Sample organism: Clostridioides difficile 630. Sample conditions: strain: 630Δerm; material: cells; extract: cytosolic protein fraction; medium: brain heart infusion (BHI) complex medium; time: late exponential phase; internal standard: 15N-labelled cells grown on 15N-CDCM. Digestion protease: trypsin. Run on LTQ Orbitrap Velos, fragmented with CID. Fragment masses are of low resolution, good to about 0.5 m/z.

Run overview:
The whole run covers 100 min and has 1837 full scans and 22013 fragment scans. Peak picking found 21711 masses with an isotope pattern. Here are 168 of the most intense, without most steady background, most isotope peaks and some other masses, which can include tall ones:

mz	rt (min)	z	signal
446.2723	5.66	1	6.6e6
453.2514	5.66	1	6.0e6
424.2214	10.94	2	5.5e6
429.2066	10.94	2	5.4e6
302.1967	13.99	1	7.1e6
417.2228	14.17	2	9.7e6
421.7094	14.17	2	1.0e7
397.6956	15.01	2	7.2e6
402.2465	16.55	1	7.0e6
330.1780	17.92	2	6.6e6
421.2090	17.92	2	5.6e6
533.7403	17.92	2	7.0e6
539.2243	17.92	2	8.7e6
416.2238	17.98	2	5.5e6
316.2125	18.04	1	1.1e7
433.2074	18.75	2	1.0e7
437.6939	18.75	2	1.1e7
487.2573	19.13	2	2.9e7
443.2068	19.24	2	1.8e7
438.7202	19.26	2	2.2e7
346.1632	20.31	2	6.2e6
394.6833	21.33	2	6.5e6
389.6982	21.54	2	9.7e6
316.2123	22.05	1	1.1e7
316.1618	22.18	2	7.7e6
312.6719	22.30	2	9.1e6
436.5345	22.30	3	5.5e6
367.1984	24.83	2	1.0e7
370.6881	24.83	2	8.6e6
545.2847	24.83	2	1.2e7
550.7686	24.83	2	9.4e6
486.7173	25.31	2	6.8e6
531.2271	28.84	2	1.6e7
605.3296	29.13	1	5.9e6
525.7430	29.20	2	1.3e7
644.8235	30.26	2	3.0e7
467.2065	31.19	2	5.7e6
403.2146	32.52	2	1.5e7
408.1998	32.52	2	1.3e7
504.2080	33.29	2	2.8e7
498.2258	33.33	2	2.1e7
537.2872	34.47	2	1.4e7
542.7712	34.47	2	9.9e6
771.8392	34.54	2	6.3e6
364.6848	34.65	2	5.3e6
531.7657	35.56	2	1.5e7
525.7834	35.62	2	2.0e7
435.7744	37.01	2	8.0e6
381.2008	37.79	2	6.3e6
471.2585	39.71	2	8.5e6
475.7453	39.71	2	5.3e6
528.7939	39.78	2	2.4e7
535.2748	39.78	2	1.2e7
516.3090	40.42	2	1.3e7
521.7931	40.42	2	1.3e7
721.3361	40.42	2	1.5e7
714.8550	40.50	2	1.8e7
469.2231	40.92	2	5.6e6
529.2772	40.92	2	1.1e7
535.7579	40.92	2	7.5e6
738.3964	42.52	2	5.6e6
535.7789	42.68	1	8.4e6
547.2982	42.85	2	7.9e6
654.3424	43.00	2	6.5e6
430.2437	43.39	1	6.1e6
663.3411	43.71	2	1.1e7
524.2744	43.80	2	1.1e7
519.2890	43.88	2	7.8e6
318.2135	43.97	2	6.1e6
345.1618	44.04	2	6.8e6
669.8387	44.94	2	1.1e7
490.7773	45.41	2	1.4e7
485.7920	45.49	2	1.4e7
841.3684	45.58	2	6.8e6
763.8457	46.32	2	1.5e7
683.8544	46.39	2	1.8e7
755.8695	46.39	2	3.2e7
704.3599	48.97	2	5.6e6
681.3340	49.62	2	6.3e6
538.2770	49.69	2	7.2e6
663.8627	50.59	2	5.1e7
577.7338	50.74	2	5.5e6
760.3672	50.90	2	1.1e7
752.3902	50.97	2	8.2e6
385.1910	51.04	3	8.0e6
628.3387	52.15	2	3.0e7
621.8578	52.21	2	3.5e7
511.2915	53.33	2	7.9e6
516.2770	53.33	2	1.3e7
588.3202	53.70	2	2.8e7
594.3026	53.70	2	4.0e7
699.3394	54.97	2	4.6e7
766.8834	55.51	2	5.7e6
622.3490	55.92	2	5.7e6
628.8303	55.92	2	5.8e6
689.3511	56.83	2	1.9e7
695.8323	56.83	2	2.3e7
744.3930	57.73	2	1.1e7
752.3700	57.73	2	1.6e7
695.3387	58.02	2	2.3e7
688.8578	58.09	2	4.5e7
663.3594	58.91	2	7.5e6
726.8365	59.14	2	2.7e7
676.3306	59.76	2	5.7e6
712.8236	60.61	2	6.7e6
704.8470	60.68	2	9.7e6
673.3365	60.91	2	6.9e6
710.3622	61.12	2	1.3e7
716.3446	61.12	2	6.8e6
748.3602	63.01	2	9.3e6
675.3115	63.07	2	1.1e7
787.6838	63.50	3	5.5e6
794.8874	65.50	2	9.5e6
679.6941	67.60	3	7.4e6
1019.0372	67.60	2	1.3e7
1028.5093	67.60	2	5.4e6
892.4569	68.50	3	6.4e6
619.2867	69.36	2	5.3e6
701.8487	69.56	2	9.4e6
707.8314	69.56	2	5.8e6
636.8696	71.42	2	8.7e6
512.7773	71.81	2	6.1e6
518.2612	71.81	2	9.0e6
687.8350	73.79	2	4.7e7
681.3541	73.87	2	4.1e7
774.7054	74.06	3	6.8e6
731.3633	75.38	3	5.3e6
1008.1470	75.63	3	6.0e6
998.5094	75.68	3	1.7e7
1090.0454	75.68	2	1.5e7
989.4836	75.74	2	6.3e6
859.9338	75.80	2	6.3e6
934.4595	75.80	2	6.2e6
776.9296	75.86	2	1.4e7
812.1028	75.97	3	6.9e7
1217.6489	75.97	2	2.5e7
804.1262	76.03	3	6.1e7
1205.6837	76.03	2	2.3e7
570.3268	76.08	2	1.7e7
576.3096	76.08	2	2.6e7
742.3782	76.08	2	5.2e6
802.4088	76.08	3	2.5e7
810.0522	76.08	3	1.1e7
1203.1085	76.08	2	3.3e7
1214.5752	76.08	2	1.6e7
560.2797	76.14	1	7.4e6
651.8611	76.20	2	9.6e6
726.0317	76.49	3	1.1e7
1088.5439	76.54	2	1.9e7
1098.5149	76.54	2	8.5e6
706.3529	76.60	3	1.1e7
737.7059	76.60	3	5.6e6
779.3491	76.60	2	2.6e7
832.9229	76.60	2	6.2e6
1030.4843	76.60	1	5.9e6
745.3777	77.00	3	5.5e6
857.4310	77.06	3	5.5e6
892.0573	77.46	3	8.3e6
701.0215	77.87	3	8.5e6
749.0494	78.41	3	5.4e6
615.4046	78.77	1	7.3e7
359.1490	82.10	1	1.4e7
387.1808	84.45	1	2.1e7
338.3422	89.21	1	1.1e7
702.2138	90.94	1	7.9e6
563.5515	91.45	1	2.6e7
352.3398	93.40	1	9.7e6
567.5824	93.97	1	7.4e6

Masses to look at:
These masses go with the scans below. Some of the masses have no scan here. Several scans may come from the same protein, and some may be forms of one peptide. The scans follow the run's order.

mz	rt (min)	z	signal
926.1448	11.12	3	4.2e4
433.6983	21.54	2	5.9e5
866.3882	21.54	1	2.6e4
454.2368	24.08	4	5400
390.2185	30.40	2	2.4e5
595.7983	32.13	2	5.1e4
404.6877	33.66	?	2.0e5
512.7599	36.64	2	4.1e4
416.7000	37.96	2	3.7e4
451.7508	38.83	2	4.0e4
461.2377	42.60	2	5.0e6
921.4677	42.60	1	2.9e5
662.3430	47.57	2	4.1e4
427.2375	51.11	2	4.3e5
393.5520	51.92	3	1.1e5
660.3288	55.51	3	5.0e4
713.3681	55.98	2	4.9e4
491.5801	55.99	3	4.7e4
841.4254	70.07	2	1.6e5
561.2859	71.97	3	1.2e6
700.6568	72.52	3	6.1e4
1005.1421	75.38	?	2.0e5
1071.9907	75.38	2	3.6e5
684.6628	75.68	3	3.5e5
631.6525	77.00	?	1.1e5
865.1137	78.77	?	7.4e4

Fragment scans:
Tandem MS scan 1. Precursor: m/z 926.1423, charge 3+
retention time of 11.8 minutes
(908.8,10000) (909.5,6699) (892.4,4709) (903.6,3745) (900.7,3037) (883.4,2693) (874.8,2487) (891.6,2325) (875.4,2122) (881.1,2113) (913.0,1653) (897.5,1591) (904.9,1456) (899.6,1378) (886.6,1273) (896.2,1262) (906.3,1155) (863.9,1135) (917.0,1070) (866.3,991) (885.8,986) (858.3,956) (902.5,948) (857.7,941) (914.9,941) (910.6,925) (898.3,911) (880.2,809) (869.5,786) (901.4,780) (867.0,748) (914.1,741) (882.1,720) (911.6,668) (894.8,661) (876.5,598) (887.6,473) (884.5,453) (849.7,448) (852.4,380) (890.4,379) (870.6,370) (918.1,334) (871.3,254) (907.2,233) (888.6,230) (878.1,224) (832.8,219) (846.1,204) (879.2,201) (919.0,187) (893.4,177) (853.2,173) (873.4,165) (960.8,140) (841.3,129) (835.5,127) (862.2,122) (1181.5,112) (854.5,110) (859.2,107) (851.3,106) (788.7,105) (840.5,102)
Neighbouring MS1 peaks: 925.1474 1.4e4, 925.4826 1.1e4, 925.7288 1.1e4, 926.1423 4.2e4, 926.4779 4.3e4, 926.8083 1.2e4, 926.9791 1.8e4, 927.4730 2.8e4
Fragment ions: none
Best match: none found

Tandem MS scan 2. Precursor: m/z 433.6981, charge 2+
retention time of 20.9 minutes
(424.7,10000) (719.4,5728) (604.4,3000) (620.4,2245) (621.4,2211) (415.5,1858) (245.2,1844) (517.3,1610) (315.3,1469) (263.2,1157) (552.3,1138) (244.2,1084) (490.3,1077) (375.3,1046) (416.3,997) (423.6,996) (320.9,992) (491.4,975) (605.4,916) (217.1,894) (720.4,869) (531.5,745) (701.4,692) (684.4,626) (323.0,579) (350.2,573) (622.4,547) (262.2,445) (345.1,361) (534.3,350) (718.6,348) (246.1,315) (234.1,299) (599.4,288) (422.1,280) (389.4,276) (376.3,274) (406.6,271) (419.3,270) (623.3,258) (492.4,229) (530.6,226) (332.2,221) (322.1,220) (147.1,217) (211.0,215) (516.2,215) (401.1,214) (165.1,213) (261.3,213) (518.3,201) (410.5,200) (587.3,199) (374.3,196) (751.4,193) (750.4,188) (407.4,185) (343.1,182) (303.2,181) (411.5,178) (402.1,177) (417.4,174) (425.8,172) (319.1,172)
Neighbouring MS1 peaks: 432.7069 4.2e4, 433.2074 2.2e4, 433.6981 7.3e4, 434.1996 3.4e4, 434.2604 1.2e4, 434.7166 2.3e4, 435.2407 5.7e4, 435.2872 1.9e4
Fragment ions: {"y1 +K": 147.1, "y2 +N": 261.3, "y5 +IDD": 604.4, "b2 +DF": 263.2, "b6": 720.4, "y2-NH3": 244.2, "b2-H2O": 245.2, "y4 or b4": 491.4, "precursor-H2O^2": 424.7, "y5 iso1": 605.4}
Best match: DFIDDNK
Certainty: 95%
Next best: none found
Protein: Pyrroline-5-carboxylate reductase (proC, Q18C14)

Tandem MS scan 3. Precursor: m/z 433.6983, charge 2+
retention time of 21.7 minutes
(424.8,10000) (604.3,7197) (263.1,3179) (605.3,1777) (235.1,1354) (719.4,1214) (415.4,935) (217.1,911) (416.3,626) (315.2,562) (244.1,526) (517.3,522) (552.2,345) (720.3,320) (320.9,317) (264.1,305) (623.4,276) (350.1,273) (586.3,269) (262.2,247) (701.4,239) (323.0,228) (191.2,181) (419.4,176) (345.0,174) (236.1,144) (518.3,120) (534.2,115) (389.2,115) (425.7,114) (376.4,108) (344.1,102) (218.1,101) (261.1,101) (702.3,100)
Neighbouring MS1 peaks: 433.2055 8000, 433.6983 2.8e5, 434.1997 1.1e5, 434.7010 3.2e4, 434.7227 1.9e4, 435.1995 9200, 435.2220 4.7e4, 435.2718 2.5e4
Fragment ions: {"y5": 604.3, "b2 +DF": 263.1, "y2-NH3": 244.1, "y5-H2O": 586.3, "a2": 235.1, "precursor-H2O^2": 424.8, "y5 iso1": 605.3}
Best match: DFIDDNK
Certainty: 90%
Next best: none found
Protein: Pyrroline-5-carboxylate reductase (proC, Q18C14)

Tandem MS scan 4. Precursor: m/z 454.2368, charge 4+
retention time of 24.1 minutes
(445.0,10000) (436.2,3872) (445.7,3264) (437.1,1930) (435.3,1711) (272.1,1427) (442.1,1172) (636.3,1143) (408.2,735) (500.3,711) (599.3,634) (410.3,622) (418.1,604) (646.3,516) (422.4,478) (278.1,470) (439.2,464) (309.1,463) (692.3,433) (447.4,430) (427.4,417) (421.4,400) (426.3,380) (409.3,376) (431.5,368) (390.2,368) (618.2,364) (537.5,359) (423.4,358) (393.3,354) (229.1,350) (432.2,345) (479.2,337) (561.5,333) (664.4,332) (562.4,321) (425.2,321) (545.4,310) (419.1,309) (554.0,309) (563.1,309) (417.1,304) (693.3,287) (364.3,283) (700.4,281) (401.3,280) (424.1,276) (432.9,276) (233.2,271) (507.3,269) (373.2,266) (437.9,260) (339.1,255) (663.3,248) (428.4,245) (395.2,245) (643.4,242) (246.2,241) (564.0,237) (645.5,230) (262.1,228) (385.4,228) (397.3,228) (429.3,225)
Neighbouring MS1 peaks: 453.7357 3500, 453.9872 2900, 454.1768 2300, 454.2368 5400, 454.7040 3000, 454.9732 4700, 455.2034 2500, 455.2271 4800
Fragment ions: none
Best match: not identified

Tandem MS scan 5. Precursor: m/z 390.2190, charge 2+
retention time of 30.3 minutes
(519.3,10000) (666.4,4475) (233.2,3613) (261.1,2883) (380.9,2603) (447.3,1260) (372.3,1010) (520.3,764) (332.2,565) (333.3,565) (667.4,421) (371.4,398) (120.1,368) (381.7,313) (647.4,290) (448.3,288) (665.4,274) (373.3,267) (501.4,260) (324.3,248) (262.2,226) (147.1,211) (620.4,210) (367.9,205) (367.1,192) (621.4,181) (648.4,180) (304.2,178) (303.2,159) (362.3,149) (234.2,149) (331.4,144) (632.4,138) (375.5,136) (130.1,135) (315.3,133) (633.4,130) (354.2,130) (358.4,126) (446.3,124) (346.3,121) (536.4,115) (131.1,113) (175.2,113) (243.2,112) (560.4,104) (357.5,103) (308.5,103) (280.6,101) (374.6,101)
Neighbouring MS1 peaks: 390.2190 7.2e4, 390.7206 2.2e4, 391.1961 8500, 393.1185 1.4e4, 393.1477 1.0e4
Fragment ions: {"y1 +K": 147.1, "y5": 519.3, "y6 +F": 666.4, "b2 +IF": 261.1, "y5-H2O": 501.4, "a2": 233.2, "b3-H2O or y4-H2O": 372.3, "precursor-H2O^2": 380.9, "F immonium": 120.1, "y5 iso1": 520.3, "y6 iso1": 667.4}
Best match: IFESGVK
Certainty: 60%
Next best: none found

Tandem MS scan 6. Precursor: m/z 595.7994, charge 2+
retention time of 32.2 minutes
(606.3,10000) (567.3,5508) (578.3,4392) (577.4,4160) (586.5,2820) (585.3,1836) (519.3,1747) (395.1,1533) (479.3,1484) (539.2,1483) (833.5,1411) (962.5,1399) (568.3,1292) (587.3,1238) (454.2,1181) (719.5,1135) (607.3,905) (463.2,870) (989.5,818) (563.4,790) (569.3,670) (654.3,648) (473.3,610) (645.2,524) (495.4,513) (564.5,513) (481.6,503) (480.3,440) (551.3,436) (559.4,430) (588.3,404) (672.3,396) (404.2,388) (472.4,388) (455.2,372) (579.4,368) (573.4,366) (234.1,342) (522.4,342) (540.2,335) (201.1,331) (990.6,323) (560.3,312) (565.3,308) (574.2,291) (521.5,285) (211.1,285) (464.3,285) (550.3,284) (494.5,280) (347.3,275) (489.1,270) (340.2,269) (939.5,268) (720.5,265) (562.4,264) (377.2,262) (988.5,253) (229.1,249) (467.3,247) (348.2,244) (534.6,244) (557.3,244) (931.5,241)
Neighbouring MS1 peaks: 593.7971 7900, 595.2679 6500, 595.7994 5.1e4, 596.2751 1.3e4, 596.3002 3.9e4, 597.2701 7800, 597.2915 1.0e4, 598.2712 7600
Fragment ions: {"y2 +SK": 234.1, "y3 +L": 347.3, "y5 +N(deam)G": 519.3, "y6 +S": 606.3, "y7 +I": 719.5, "y8 +N": 833.5, "y9 +E": 962.5, "b2 +EV": 229.1, "b5 +ENI": 585.3, "b6 +S": 672.3, "b2-H2O": 211.1, "b3-H2O": 340.2, "b4-H2O": 454.2, "b5-H2O": 567.3, "b6-H2O": 654.3, "b9-H2O": 939.5, "a2": 201.1, "a5": 557.3, "y6 iso1": 607.3, "y7 iso1": 720.5}
Best match: EVENISN(deam)GLSK
Certainty: 98%
Next best: none found
Protein: DNA helicase RecQ (recQ, Q186Q8)

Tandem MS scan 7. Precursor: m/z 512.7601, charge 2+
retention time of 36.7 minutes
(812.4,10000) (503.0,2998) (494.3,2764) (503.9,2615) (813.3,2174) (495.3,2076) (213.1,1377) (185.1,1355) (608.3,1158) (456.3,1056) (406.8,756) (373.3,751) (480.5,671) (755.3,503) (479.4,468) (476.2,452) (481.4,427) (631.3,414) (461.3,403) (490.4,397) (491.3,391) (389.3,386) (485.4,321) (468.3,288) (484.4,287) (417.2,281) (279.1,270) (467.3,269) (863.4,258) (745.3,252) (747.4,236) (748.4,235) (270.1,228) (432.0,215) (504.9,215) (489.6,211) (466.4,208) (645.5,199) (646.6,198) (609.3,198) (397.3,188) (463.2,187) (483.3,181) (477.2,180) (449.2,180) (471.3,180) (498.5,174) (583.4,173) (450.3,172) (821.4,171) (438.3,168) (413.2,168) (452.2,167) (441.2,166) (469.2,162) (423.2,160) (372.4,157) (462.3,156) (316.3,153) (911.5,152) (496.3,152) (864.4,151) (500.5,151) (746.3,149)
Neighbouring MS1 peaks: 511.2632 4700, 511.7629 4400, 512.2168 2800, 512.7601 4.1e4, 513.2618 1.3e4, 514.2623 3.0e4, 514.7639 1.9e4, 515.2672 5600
Fragment ions: {"y5": 608.3, "y6 +F": 755.3, "y7 +G": 812.4, "y7^2": 406.8, "y8^2 +V": 456.3, "b2 +LV": 213.1, "b3 +G": 270.1, "b4 +F": 417.2, "a2": 185.1, "a4": 389.3, "y5 iso1": 609.3, "y7 iso1": 813.3}
Best match: LVGFEM(ox)QGK
Certainty: 99%
Next best: none found
Protein: Multifunctional fusion protein (gcvTPA, Q186L1)

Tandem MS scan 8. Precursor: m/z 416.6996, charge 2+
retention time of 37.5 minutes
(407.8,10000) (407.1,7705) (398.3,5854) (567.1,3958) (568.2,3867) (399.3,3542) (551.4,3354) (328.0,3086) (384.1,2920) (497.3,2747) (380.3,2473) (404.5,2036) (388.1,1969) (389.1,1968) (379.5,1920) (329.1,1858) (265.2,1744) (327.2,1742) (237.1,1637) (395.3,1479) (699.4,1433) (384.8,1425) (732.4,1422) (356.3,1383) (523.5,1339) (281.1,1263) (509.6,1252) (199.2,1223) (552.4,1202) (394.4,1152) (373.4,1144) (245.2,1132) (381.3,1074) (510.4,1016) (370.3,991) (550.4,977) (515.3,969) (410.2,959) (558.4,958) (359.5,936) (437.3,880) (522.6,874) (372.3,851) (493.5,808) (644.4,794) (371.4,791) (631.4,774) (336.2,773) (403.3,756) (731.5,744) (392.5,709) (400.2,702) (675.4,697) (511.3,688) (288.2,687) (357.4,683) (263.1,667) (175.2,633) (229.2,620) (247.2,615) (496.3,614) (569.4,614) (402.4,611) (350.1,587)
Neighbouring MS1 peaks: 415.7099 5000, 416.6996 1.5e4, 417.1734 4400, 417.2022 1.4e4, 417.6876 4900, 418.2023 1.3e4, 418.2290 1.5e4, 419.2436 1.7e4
Fragment ions: none
Best match: no peptide assigned

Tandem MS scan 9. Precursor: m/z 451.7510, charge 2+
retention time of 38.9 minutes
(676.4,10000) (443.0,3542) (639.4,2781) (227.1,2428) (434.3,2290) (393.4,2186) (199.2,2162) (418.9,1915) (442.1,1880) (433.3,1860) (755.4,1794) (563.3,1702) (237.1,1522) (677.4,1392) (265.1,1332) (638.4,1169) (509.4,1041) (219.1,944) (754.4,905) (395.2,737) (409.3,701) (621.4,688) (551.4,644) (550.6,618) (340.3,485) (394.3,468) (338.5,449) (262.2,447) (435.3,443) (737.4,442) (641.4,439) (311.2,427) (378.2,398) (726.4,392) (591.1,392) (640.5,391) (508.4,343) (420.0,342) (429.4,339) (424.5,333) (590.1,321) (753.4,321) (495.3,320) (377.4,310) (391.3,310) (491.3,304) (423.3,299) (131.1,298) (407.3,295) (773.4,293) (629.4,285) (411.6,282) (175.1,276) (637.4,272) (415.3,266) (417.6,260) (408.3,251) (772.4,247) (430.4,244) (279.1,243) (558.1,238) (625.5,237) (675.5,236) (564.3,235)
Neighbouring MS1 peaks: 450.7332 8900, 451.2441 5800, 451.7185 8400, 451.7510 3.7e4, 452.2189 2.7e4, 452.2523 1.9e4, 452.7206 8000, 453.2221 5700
Fragment ions: {"y1 +R": 175.1, "y2 +S": 262.2, "y3 +E": 391.3, "y5 +DG": 563.3, "y6 +L": 676.4, "b2 +LI": 227.1, "b3 +L": 340.3, "b6 +DGE": 641.4, "y7-NH3": 772.4, "a2": 199.2, "precursor-H2O^2": 443.0, "y5 iso1": 564.3, "y6 iso1": 677.4}
Best match: LILDGESR
Certainty: 99%
Next best: none found
Protein: DNA helicase RecQ (recQ, Q186Q8)

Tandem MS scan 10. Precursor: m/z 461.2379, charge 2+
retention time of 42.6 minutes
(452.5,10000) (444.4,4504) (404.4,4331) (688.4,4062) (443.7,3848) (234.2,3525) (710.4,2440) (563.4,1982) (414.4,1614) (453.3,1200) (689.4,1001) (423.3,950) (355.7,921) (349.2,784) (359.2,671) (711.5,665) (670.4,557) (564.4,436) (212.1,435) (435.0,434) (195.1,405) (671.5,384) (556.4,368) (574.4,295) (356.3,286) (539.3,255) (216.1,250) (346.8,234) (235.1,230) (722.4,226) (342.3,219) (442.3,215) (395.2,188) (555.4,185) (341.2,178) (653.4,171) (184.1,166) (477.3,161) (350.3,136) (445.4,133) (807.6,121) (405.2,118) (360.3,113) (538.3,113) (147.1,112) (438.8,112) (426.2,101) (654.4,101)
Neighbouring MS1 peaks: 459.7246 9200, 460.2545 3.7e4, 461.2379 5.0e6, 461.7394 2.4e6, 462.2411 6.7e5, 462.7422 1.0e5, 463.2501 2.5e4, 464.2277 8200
Fragment ions: {"y1 +K": 147.1, "y2 +S": 234.2, "y3 +D": 349.2, "y5 +TL": 563.4, "y6 +F": 710.4, "y6^2": 355.7, "y7^2 +P": 404.4, "b2 +NP": 212.1, "b3 +F": 359.2, "b6 +TLD": 688.4, "y2-H2O": 216.1, "y6-H2O^2": 346.8, "b2-NH3": 195.1, "b3-NH3": 342.3, "b4-H2O": 442.3, "b5-NH3": 556.4, "b6-H2O": 670.4, "precursor-H2O^2": 452.5, "y3 iso1": 350.3, "b3 iso1": 360.3, "y5 iso1": 564.4, "b6 iso1": 689.4, "y6 iso1": 711.5}
Best match: NPFTLDSK
Certainty: 99%
Next best: none found
Protein: Pyruvate:ferredoxin oxidoreductase (pfo, Q183B6)

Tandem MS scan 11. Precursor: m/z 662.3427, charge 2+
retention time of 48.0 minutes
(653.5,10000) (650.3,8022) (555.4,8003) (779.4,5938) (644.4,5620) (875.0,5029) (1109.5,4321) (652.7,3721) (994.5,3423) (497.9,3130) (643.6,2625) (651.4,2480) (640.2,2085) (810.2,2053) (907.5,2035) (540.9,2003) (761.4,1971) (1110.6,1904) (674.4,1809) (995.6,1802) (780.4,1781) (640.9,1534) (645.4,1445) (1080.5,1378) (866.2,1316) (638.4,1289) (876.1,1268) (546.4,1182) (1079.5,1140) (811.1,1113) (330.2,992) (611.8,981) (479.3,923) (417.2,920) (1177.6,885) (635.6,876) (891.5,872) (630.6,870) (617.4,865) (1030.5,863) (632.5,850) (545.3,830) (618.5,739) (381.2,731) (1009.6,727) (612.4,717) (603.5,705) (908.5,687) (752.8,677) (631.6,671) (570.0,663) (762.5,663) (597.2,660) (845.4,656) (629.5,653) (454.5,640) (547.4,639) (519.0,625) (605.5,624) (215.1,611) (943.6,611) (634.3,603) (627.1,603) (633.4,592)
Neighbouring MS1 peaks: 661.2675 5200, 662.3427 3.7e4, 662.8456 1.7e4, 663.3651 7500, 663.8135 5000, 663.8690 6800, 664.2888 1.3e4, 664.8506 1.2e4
Fragment ions: {"y3 +SFK": 381.2, "y6 +PTA": 650.3, "y7 +E": 779.4, "y8 +K": 907.5, "y8^2": 454.5, "y9 +S": 994.5, "y9^2": 497.9, "y10 +D": 1109.5, "y10^2": 555.4, "y11^2 +L": 611.8, "b2 +TL": 215.1, "b3 +D": 330.2, "b4 +S": 417.2, "b5 +K": 545.3, "b6 +E": 674.4, "b9 +PTA": 943.6, "b10 +S": 1030.5, "b11 +F": 1177.6, "y7-H2O": 761.4, "precursor-H2O^2": 653.5, "y6 iso1": 651.4, "y7 iso1": 780.4, "y8 iso1": 908.5, "y9 iso1": 995.6, "y10 iso1": 1110.6}
Best match: TLDSKEPTASFK
Certainty: 99%
Next best: none found
Protein: Pyruvate:ferredoxin oxidoreductase (pfo, Q183B6)

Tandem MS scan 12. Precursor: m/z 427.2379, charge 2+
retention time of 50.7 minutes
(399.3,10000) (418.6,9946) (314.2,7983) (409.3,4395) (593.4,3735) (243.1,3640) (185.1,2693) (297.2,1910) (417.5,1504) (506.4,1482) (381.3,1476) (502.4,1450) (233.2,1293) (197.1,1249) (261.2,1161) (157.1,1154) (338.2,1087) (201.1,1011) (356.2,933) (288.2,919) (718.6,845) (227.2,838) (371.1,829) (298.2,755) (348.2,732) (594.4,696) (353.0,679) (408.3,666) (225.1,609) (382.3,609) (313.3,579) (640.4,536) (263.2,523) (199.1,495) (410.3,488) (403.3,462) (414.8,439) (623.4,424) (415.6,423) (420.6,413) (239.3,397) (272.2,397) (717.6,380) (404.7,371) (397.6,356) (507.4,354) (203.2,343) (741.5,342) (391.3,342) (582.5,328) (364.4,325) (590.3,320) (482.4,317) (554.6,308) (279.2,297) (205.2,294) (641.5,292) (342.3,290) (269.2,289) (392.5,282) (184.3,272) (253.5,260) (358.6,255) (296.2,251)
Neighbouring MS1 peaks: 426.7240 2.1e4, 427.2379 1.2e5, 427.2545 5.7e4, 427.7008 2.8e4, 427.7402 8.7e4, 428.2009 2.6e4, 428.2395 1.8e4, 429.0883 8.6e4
Fragment ions: none
Best match: unassigned

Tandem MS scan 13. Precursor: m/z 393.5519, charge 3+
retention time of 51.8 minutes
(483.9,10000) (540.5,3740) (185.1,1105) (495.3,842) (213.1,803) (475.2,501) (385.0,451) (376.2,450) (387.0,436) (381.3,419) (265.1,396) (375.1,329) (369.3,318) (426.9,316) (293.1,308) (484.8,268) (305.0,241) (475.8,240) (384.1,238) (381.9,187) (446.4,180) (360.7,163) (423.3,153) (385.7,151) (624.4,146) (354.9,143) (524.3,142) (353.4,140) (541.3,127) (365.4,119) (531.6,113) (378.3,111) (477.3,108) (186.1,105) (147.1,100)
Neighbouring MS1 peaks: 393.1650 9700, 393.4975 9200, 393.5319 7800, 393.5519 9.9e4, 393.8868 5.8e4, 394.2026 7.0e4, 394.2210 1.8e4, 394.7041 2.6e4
Fragment ions: {"y6^2": 369.3, "y7^2 +D": 426.9, "y8^2 +N": 483.9, "y9^2 +L": 540.5, "b2 +VL": 213.1, "a2": 185.1}
Best match: VLNDKYGIEK
Certainty: 99%
Next best: none found
Protein: Glyceraldehyde-3-phosphate dehydrogenase (gapA, Q181T9)

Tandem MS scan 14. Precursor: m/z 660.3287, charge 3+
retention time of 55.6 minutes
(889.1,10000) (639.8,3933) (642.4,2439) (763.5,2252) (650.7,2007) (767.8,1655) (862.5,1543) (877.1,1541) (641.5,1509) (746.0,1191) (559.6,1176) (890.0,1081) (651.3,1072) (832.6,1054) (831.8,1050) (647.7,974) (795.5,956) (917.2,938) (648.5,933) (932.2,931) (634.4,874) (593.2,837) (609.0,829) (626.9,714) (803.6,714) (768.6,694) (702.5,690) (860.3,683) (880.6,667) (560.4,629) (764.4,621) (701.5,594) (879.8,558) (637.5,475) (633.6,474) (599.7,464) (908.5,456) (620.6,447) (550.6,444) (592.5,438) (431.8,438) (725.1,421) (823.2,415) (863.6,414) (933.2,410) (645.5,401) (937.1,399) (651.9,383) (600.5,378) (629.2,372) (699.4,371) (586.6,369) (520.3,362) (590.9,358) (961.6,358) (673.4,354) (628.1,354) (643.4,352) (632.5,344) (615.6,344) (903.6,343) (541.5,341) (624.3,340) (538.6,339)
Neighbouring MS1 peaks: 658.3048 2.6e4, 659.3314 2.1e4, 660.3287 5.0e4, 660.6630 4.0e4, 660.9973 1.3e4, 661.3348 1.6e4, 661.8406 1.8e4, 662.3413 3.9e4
Fragment ions: {"y4": 520.3, "y5 +N": 634.4, "y6 +E": 763.5, "y7 +V": 862.5, "y8 +V": 961.6, "y13^2": 702.5, "y14^2 +S": 746.0, "y17^2 +GND": 889.1, "y17^3": 593.2, "b9": 832.6, "b12^2 +ADV": 559.6, "b13^2 +V": 609.0, "b14^2 +E": 673.4, "b18^2": 917.2, "y6 iso1": 764.4, "y7 iso1": 863.6}
Best match: TTGNDSAGKADVVENPYLK
Certainty: 99%
Next best: none found
Protein: 6-phospho-beta-glucosidase, bglA7 (bglA7, Q184X3)

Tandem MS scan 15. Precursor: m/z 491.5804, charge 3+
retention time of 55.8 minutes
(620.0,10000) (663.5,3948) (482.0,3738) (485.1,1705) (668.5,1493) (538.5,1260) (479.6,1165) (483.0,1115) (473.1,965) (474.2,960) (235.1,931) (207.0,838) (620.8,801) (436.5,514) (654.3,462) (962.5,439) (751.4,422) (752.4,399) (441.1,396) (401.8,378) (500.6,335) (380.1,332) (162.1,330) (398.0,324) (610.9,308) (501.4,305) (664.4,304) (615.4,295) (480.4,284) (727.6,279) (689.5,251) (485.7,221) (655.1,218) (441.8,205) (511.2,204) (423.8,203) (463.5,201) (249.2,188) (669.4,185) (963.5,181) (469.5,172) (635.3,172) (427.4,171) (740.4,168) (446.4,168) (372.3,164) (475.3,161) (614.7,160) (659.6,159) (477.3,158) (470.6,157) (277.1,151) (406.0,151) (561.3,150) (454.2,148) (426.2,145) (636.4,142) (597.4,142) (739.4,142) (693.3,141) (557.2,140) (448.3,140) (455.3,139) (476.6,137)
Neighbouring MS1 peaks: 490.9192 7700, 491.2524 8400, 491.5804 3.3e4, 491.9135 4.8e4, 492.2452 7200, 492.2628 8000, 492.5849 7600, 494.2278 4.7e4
Fragment ions: {"y9": 962.5, "y9^2": 482.0, "y10^2 +I": 538.5, "y11^2 +Y": 620.0, "y12^2 +S": 663.5, "b2 +FS": 235.1, "b4 +YI": 511.2, "b3-H2O": 380.1, "a2": 207.0, "y9-H2O^2 or y9-NH3^2": 473.1, "precursor-H2O^3": 485.7, "y9 iso1": 963.5}
Best match: FSYIPATSEDKSK
Certainty: 99%
Next best: none found
Protein: Multifunctional fusion protein (gcvTPA, Q186L1)

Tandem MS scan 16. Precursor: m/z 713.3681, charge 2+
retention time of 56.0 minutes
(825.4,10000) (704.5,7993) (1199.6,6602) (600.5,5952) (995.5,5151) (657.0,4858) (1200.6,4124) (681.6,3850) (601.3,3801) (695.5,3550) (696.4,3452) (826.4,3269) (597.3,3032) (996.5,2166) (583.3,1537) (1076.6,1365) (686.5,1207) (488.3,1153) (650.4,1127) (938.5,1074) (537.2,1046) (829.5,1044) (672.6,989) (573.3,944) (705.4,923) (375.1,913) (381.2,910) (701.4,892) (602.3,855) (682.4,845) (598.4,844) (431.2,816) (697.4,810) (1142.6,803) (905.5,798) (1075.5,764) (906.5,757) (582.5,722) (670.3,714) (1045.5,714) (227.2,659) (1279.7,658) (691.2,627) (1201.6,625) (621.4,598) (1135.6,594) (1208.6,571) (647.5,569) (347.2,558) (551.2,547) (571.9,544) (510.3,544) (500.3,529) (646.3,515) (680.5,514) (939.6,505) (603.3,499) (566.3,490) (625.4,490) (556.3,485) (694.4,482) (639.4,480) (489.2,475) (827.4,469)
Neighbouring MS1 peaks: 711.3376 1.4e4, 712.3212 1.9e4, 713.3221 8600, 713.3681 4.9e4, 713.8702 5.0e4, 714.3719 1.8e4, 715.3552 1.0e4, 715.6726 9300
Fragment ions: {"y3 +YAK": 381.2, "y4 +E": 510.3, "y5 +S": 597.3, "y7 +ID": 825.4, "y8 +I": 938.5, "y9 +G": 995.5, "y10 +M(ox)": 1142.6, "y10^2": 571.9, "y11 +G": 1199.6, "y11^2": 600.5, "y12^2 +L": 657.0, "b2 +IL": 227.2, "b4 +GM(ox)": 431.2, "b5 +G": 488.3, "b8 +IID": 829.5, "b10 +SE": 1045.5, "b11 +Y": 1208.6, "b12 +A": 1279.7, "y6-H2O": 694.4, "b6-H2O": 583.3, "precursor-H2O^2": 704.5, "b5 iso1": 489.2, "y5 iso1": 598.4, "y7 iso1": 826.4, "y8 iso1": 939.6, "y9 iso1": 996.5, "y11 iso1": 1200.6}
Best match: ILGM(ox)GIIDSEYAK
Certainty: 99%
Next best: none found
Protein: Multifunctional fusion protein (gcvTPA, Q186L1)

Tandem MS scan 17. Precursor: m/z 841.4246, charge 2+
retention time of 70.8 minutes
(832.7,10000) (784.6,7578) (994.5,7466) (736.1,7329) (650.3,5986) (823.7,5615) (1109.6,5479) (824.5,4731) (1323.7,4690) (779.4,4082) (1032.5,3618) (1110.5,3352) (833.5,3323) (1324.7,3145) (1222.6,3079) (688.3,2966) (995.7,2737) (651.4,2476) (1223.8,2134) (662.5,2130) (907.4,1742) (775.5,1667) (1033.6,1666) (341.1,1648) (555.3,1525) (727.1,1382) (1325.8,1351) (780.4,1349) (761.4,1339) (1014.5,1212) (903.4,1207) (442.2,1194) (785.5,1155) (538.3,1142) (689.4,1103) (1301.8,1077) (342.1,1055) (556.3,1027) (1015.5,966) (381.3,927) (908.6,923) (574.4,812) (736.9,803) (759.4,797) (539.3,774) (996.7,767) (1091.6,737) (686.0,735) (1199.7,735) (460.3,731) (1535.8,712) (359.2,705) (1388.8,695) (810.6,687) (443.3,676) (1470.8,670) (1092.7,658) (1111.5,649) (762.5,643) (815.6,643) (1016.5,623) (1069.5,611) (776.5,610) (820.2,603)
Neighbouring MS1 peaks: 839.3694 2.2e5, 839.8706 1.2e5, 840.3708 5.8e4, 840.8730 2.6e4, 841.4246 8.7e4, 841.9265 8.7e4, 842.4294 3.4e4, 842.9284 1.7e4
Compared with scan 11, the neutral mass is about 358.16 Da heavier. Recurring here: that scan's y3, y6, y7, y8, y9 and y10. Shifted by that mass: that scan's b3 to 688.3 (b6 here), b5 to 903.4 (b8 here), b6 to 1032.5 (b9 here), b9 to 1301.8 (b12 here), b10 to 1388.8 (b13 here).
Fragment ions: {"y3 +SFK": 381.3, "y6 +PTA": 650.3, "y7 +E": 779.4, "y8 +K": 907.4, "y9 +S": 994.5, "y10 +D": 1109.6, "y11 +L": 1222.6, "y12 +T": 1323.7, "y12^2": 662.5, "y13 +F": 1470.8, "y13^2": 736.1, "y14^2 +P": 784.6, "b3 +NPF": 359.2, "b4 +T": 460.3, "b6 +LD": 688.3, "b8 +SK": 903.4, "b9 +E": 1032.5, "b12 +PTA": 1301.8, "b13 +S": 1388.8, "b14 +F": 1535.8, "y7-H2O": 761.4, "y10-H2O": 1091.6, "y13-H2O^2": 727.1, "b3-H2O": 341.1, "b4-H2O": 442.2, "b5-H2O": 555.3, "b9-H2O": 1014.5, "b7 or y14-H2O^2": 775.5, "precursor-H2O^2": 832.7, "y6 iso1": 651.4, "b6 iso1": 689.4, "y7-H2O iso1": 762.5, "y7 iso1": 780.4, "y8 iso1": 908.6, "y9 iso1": 995.7, "b9 iso1": 1033.6, "y10 iso1": 1110.5, "y11 iso1": 1223.8, "y12 iso1": 1324.7}
Best match: NPFTLDSKEPTASFK
Certainty: 99%
Next best: none found
Protein: Pyruvate:ferredoxin oxidoreductase (pfo, Q183B6)

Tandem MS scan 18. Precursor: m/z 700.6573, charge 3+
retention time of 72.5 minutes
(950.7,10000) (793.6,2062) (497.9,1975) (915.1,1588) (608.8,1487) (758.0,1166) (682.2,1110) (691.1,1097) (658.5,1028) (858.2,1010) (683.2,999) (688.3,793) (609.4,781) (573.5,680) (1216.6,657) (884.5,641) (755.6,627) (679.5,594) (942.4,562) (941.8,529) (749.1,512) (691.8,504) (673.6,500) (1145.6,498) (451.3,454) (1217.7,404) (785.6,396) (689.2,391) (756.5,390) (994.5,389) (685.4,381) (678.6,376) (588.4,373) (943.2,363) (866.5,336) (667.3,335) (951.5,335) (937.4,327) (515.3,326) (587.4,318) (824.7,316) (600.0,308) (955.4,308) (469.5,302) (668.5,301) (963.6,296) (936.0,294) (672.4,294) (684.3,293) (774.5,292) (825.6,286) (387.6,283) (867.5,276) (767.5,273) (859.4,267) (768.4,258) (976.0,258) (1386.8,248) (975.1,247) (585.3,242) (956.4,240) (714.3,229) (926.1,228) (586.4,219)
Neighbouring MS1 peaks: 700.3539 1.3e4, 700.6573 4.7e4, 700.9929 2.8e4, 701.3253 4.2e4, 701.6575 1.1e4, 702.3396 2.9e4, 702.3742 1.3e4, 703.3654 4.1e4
Fragment ions: {"y3 +LYR": 451.3, "y4 +H": 588.4, "y5 +W": 774.5, "y7 +GY": 994.5, "y7^2": 497.9, "y9 +AC(triox)": 1216.6, "y9^2": 608.8, "y10^2 +V": 658.5, "y11 +A": 1386.8, "y12^2 +Q": 758.0, "y13^2 +A": 793.6, "y14^2 +E": 858.2, "y15^2 +N": 915.1, "y16^2 +A": 950.7, "b5": 515.3, "b7 +AQ": 714.3, "b8 +A": 785.6, "b9 +V": 884.5, "b17^2": 963.6, "b8-H2O": 767.5, "b9-H2O": 866.5, "y9 iso1": 1217.7}
Best match: TVANEAQAVAC(triox)GYWHLYR
Certainty: 90%
Next best: none found
Protein: Pyruvate:ferredoxin oxidoreductase (pfo, Q183B6)

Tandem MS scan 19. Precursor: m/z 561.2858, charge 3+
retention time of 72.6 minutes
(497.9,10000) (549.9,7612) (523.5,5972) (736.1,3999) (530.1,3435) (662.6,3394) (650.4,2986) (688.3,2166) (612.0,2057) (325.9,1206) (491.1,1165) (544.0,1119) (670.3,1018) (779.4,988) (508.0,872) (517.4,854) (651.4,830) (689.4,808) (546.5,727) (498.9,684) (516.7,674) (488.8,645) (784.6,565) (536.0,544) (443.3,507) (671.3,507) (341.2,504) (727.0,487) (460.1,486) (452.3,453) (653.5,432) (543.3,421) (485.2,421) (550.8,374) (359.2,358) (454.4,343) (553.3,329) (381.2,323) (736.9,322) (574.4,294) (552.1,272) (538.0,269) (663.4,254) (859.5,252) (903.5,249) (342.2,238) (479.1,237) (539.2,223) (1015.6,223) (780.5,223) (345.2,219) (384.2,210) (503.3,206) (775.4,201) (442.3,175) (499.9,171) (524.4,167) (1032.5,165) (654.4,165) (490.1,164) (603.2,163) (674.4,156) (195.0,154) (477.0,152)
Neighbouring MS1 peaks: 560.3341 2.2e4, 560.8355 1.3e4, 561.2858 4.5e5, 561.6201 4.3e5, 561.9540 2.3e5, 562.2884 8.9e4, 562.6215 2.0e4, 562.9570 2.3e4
The same neutral mass as scan 17, at another charge, but 2 min later. The peaks in common include that scan's b8, b9, y3, y6, y7, y12^2, y13^2 and y14^2.
Fragment ions: {"y3 +SFK": 381.2, "y5 +TA": 553.3, "y6 +P": 650.4, "y6^2": 325.9, "y7 +E": 779.4, "y8^2 +K": 454.4, "y9^2 +S": 497.9, "y11^2 +LD": 612.0, "y12^2 +T": 662.6, "y13^2 +F": 736.1, "y13^3": 491.1, "y14^2 +P": 784.6, "y14^3": 523.5, "b3 +NPF": 359.2, "b4 +T": 460.1, "b6 +LD": 688.3, "b7 +S": 775.4, "b8 +K": 903.5, "b9 +E": 1032.5, "b3-H2O": 341.2, "b6-H2O": 670.3, "b9-H2O^2": 508.0, "b6 iso1": 689.4, "y7 iso1": 780.5}
Best match: NPFTLDSKEPTASFK
Certainty: 99%
Next best: none found
Protein: Pyruvate:ferredoxin oxidoreductase (pfo, Q183B6)

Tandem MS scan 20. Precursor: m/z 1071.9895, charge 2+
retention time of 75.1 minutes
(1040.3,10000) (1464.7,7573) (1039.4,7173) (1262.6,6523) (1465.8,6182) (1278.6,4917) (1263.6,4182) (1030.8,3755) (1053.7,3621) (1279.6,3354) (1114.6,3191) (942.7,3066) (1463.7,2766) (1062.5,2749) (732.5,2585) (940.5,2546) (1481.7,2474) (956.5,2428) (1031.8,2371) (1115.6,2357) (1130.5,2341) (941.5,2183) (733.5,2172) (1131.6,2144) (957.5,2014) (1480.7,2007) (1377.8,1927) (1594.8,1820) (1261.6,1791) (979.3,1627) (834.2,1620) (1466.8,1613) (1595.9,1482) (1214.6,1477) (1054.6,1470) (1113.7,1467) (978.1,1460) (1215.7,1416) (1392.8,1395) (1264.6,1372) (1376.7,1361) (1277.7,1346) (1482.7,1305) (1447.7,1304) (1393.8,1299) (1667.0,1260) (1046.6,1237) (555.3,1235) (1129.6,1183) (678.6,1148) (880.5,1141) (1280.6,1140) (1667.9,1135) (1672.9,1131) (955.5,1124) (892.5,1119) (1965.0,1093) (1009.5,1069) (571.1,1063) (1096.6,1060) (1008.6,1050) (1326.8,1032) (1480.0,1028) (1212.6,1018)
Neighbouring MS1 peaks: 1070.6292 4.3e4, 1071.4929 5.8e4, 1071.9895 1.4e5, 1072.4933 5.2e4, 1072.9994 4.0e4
Fragment ions: none
Best match: none found

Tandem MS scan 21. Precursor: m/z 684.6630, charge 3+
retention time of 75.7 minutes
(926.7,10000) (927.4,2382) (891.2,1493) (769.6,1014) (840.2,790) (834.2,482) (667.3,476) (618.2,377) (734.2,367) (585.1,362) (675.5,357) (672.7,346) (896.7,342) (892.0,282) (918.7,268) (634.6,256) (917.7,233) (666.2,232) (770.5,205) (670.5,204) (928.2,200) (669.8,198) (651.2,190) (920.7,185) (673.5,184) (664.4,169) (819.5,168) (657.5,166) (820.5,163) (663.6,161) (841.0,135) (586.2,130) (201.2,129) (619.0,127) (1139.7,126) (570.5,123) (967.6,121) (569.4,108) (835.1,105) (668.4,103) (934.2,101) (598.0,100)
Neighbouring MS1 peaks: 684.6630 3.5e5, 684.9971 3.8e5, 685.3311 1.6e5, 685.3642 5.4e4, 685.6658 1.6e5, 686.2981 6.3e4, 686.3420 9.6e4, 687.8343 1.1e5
Compared with scan 18, the neutral mass is about 47.98 Da lighter. Shifted by that mass, divided by the ion's charge: that scan's y9^2 to 585.1, y10^2 to 634.6, y12^2 to 734.2, y13^2 to 769.6, y14^2 to 834.2.
Fragment ions: {"y9^2": 585.1, "y10^2 +V": 634.6, "y12^2 +QA": 734.2, "y13^2 +A": 769.6, "y14^2 +E": 834.2, "y15^2 +N": 891.2, "y16^2 +A": 926.7, "y16^3": 618.2, "a10": 927.4}
Best match: TVANEAQAVACGYWHLYR
Certainty: 90%
Next best: none found
Protein: Pyruvate:ferredoxin oxidoreductase (pfo, Q183B6)

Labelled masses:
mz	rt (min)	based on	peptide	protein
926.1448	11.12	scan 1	unknown	-
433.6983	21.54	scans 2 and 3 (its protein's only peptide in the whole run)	DFIDDNK	proC (rests on one peptide)
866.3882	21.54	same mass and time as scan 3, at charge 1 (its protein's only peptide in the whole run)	DFIDDNK	proC (rests on one peptide)
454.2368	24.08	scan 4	unknown	-
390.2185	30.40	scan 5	IFESGVK (uncertain)	-
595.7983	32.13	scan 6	EVENISN(deam)GLSK	recQ
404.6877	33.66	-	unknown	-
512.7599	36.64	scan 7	LVGFEM(ox)QGK	gcvTPA
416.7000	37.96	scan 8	unknown	-
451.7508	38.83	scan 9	LILDGESR	recQ
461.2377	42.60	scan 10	NPFTLDSK	pfo
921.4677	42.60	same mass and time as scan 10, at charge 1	NPFTLDSK	pfo
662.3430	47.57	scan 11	TLDSKEPTASFK	pfo
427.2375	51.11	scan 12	unknown	-
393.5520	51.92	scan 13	VLNDKYGIEK	gapA
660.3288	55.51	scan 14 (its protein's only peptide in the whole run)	TTGNDSAGKADVVENPYLK	bglA7 (rests on one peptide)
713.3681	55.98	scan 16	ILGM(ox)GIIDSEYAK	gcvTPA
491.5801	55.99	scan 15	FSYIPATSEDKSK	gcvTPA
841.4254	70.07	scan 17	NPFTLDSKEPTASFK	pfo
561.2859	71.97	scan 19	NPFTLDSKEPTASFK	pfo
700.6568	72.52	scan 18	TVANEAQAVAC(triox)GYWHLYR	pfo
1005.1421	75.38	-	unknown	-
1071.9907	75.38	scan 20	unknown	-
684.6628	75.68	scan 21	TVANEAQAVACGYWHLYR	pfo
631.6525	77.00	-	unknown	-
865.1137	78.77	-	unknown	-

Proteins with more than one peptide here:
- Scans 6 and 9: 2 peptides of DNA helicase RecQ (recQ, Q186Q8). These scans cover residues 241-251 and 711-718 of its 827 residues.
- Scans 7, 15 and 16: 3 peptides of Multifunctional fusion protein (gcvTPA, Q186L1). These scans cover residues 286-294, 325-337 and 378-390 of its 824 residues.
- Scans 10, 11, 17, 18, 19 and 21: 4 peptides of Pyruvate:ferredoxin oxidoreductase (pfo, Q183B6). These scans cover residues 1094-1111 and 1122-1136 of its 1179 residues.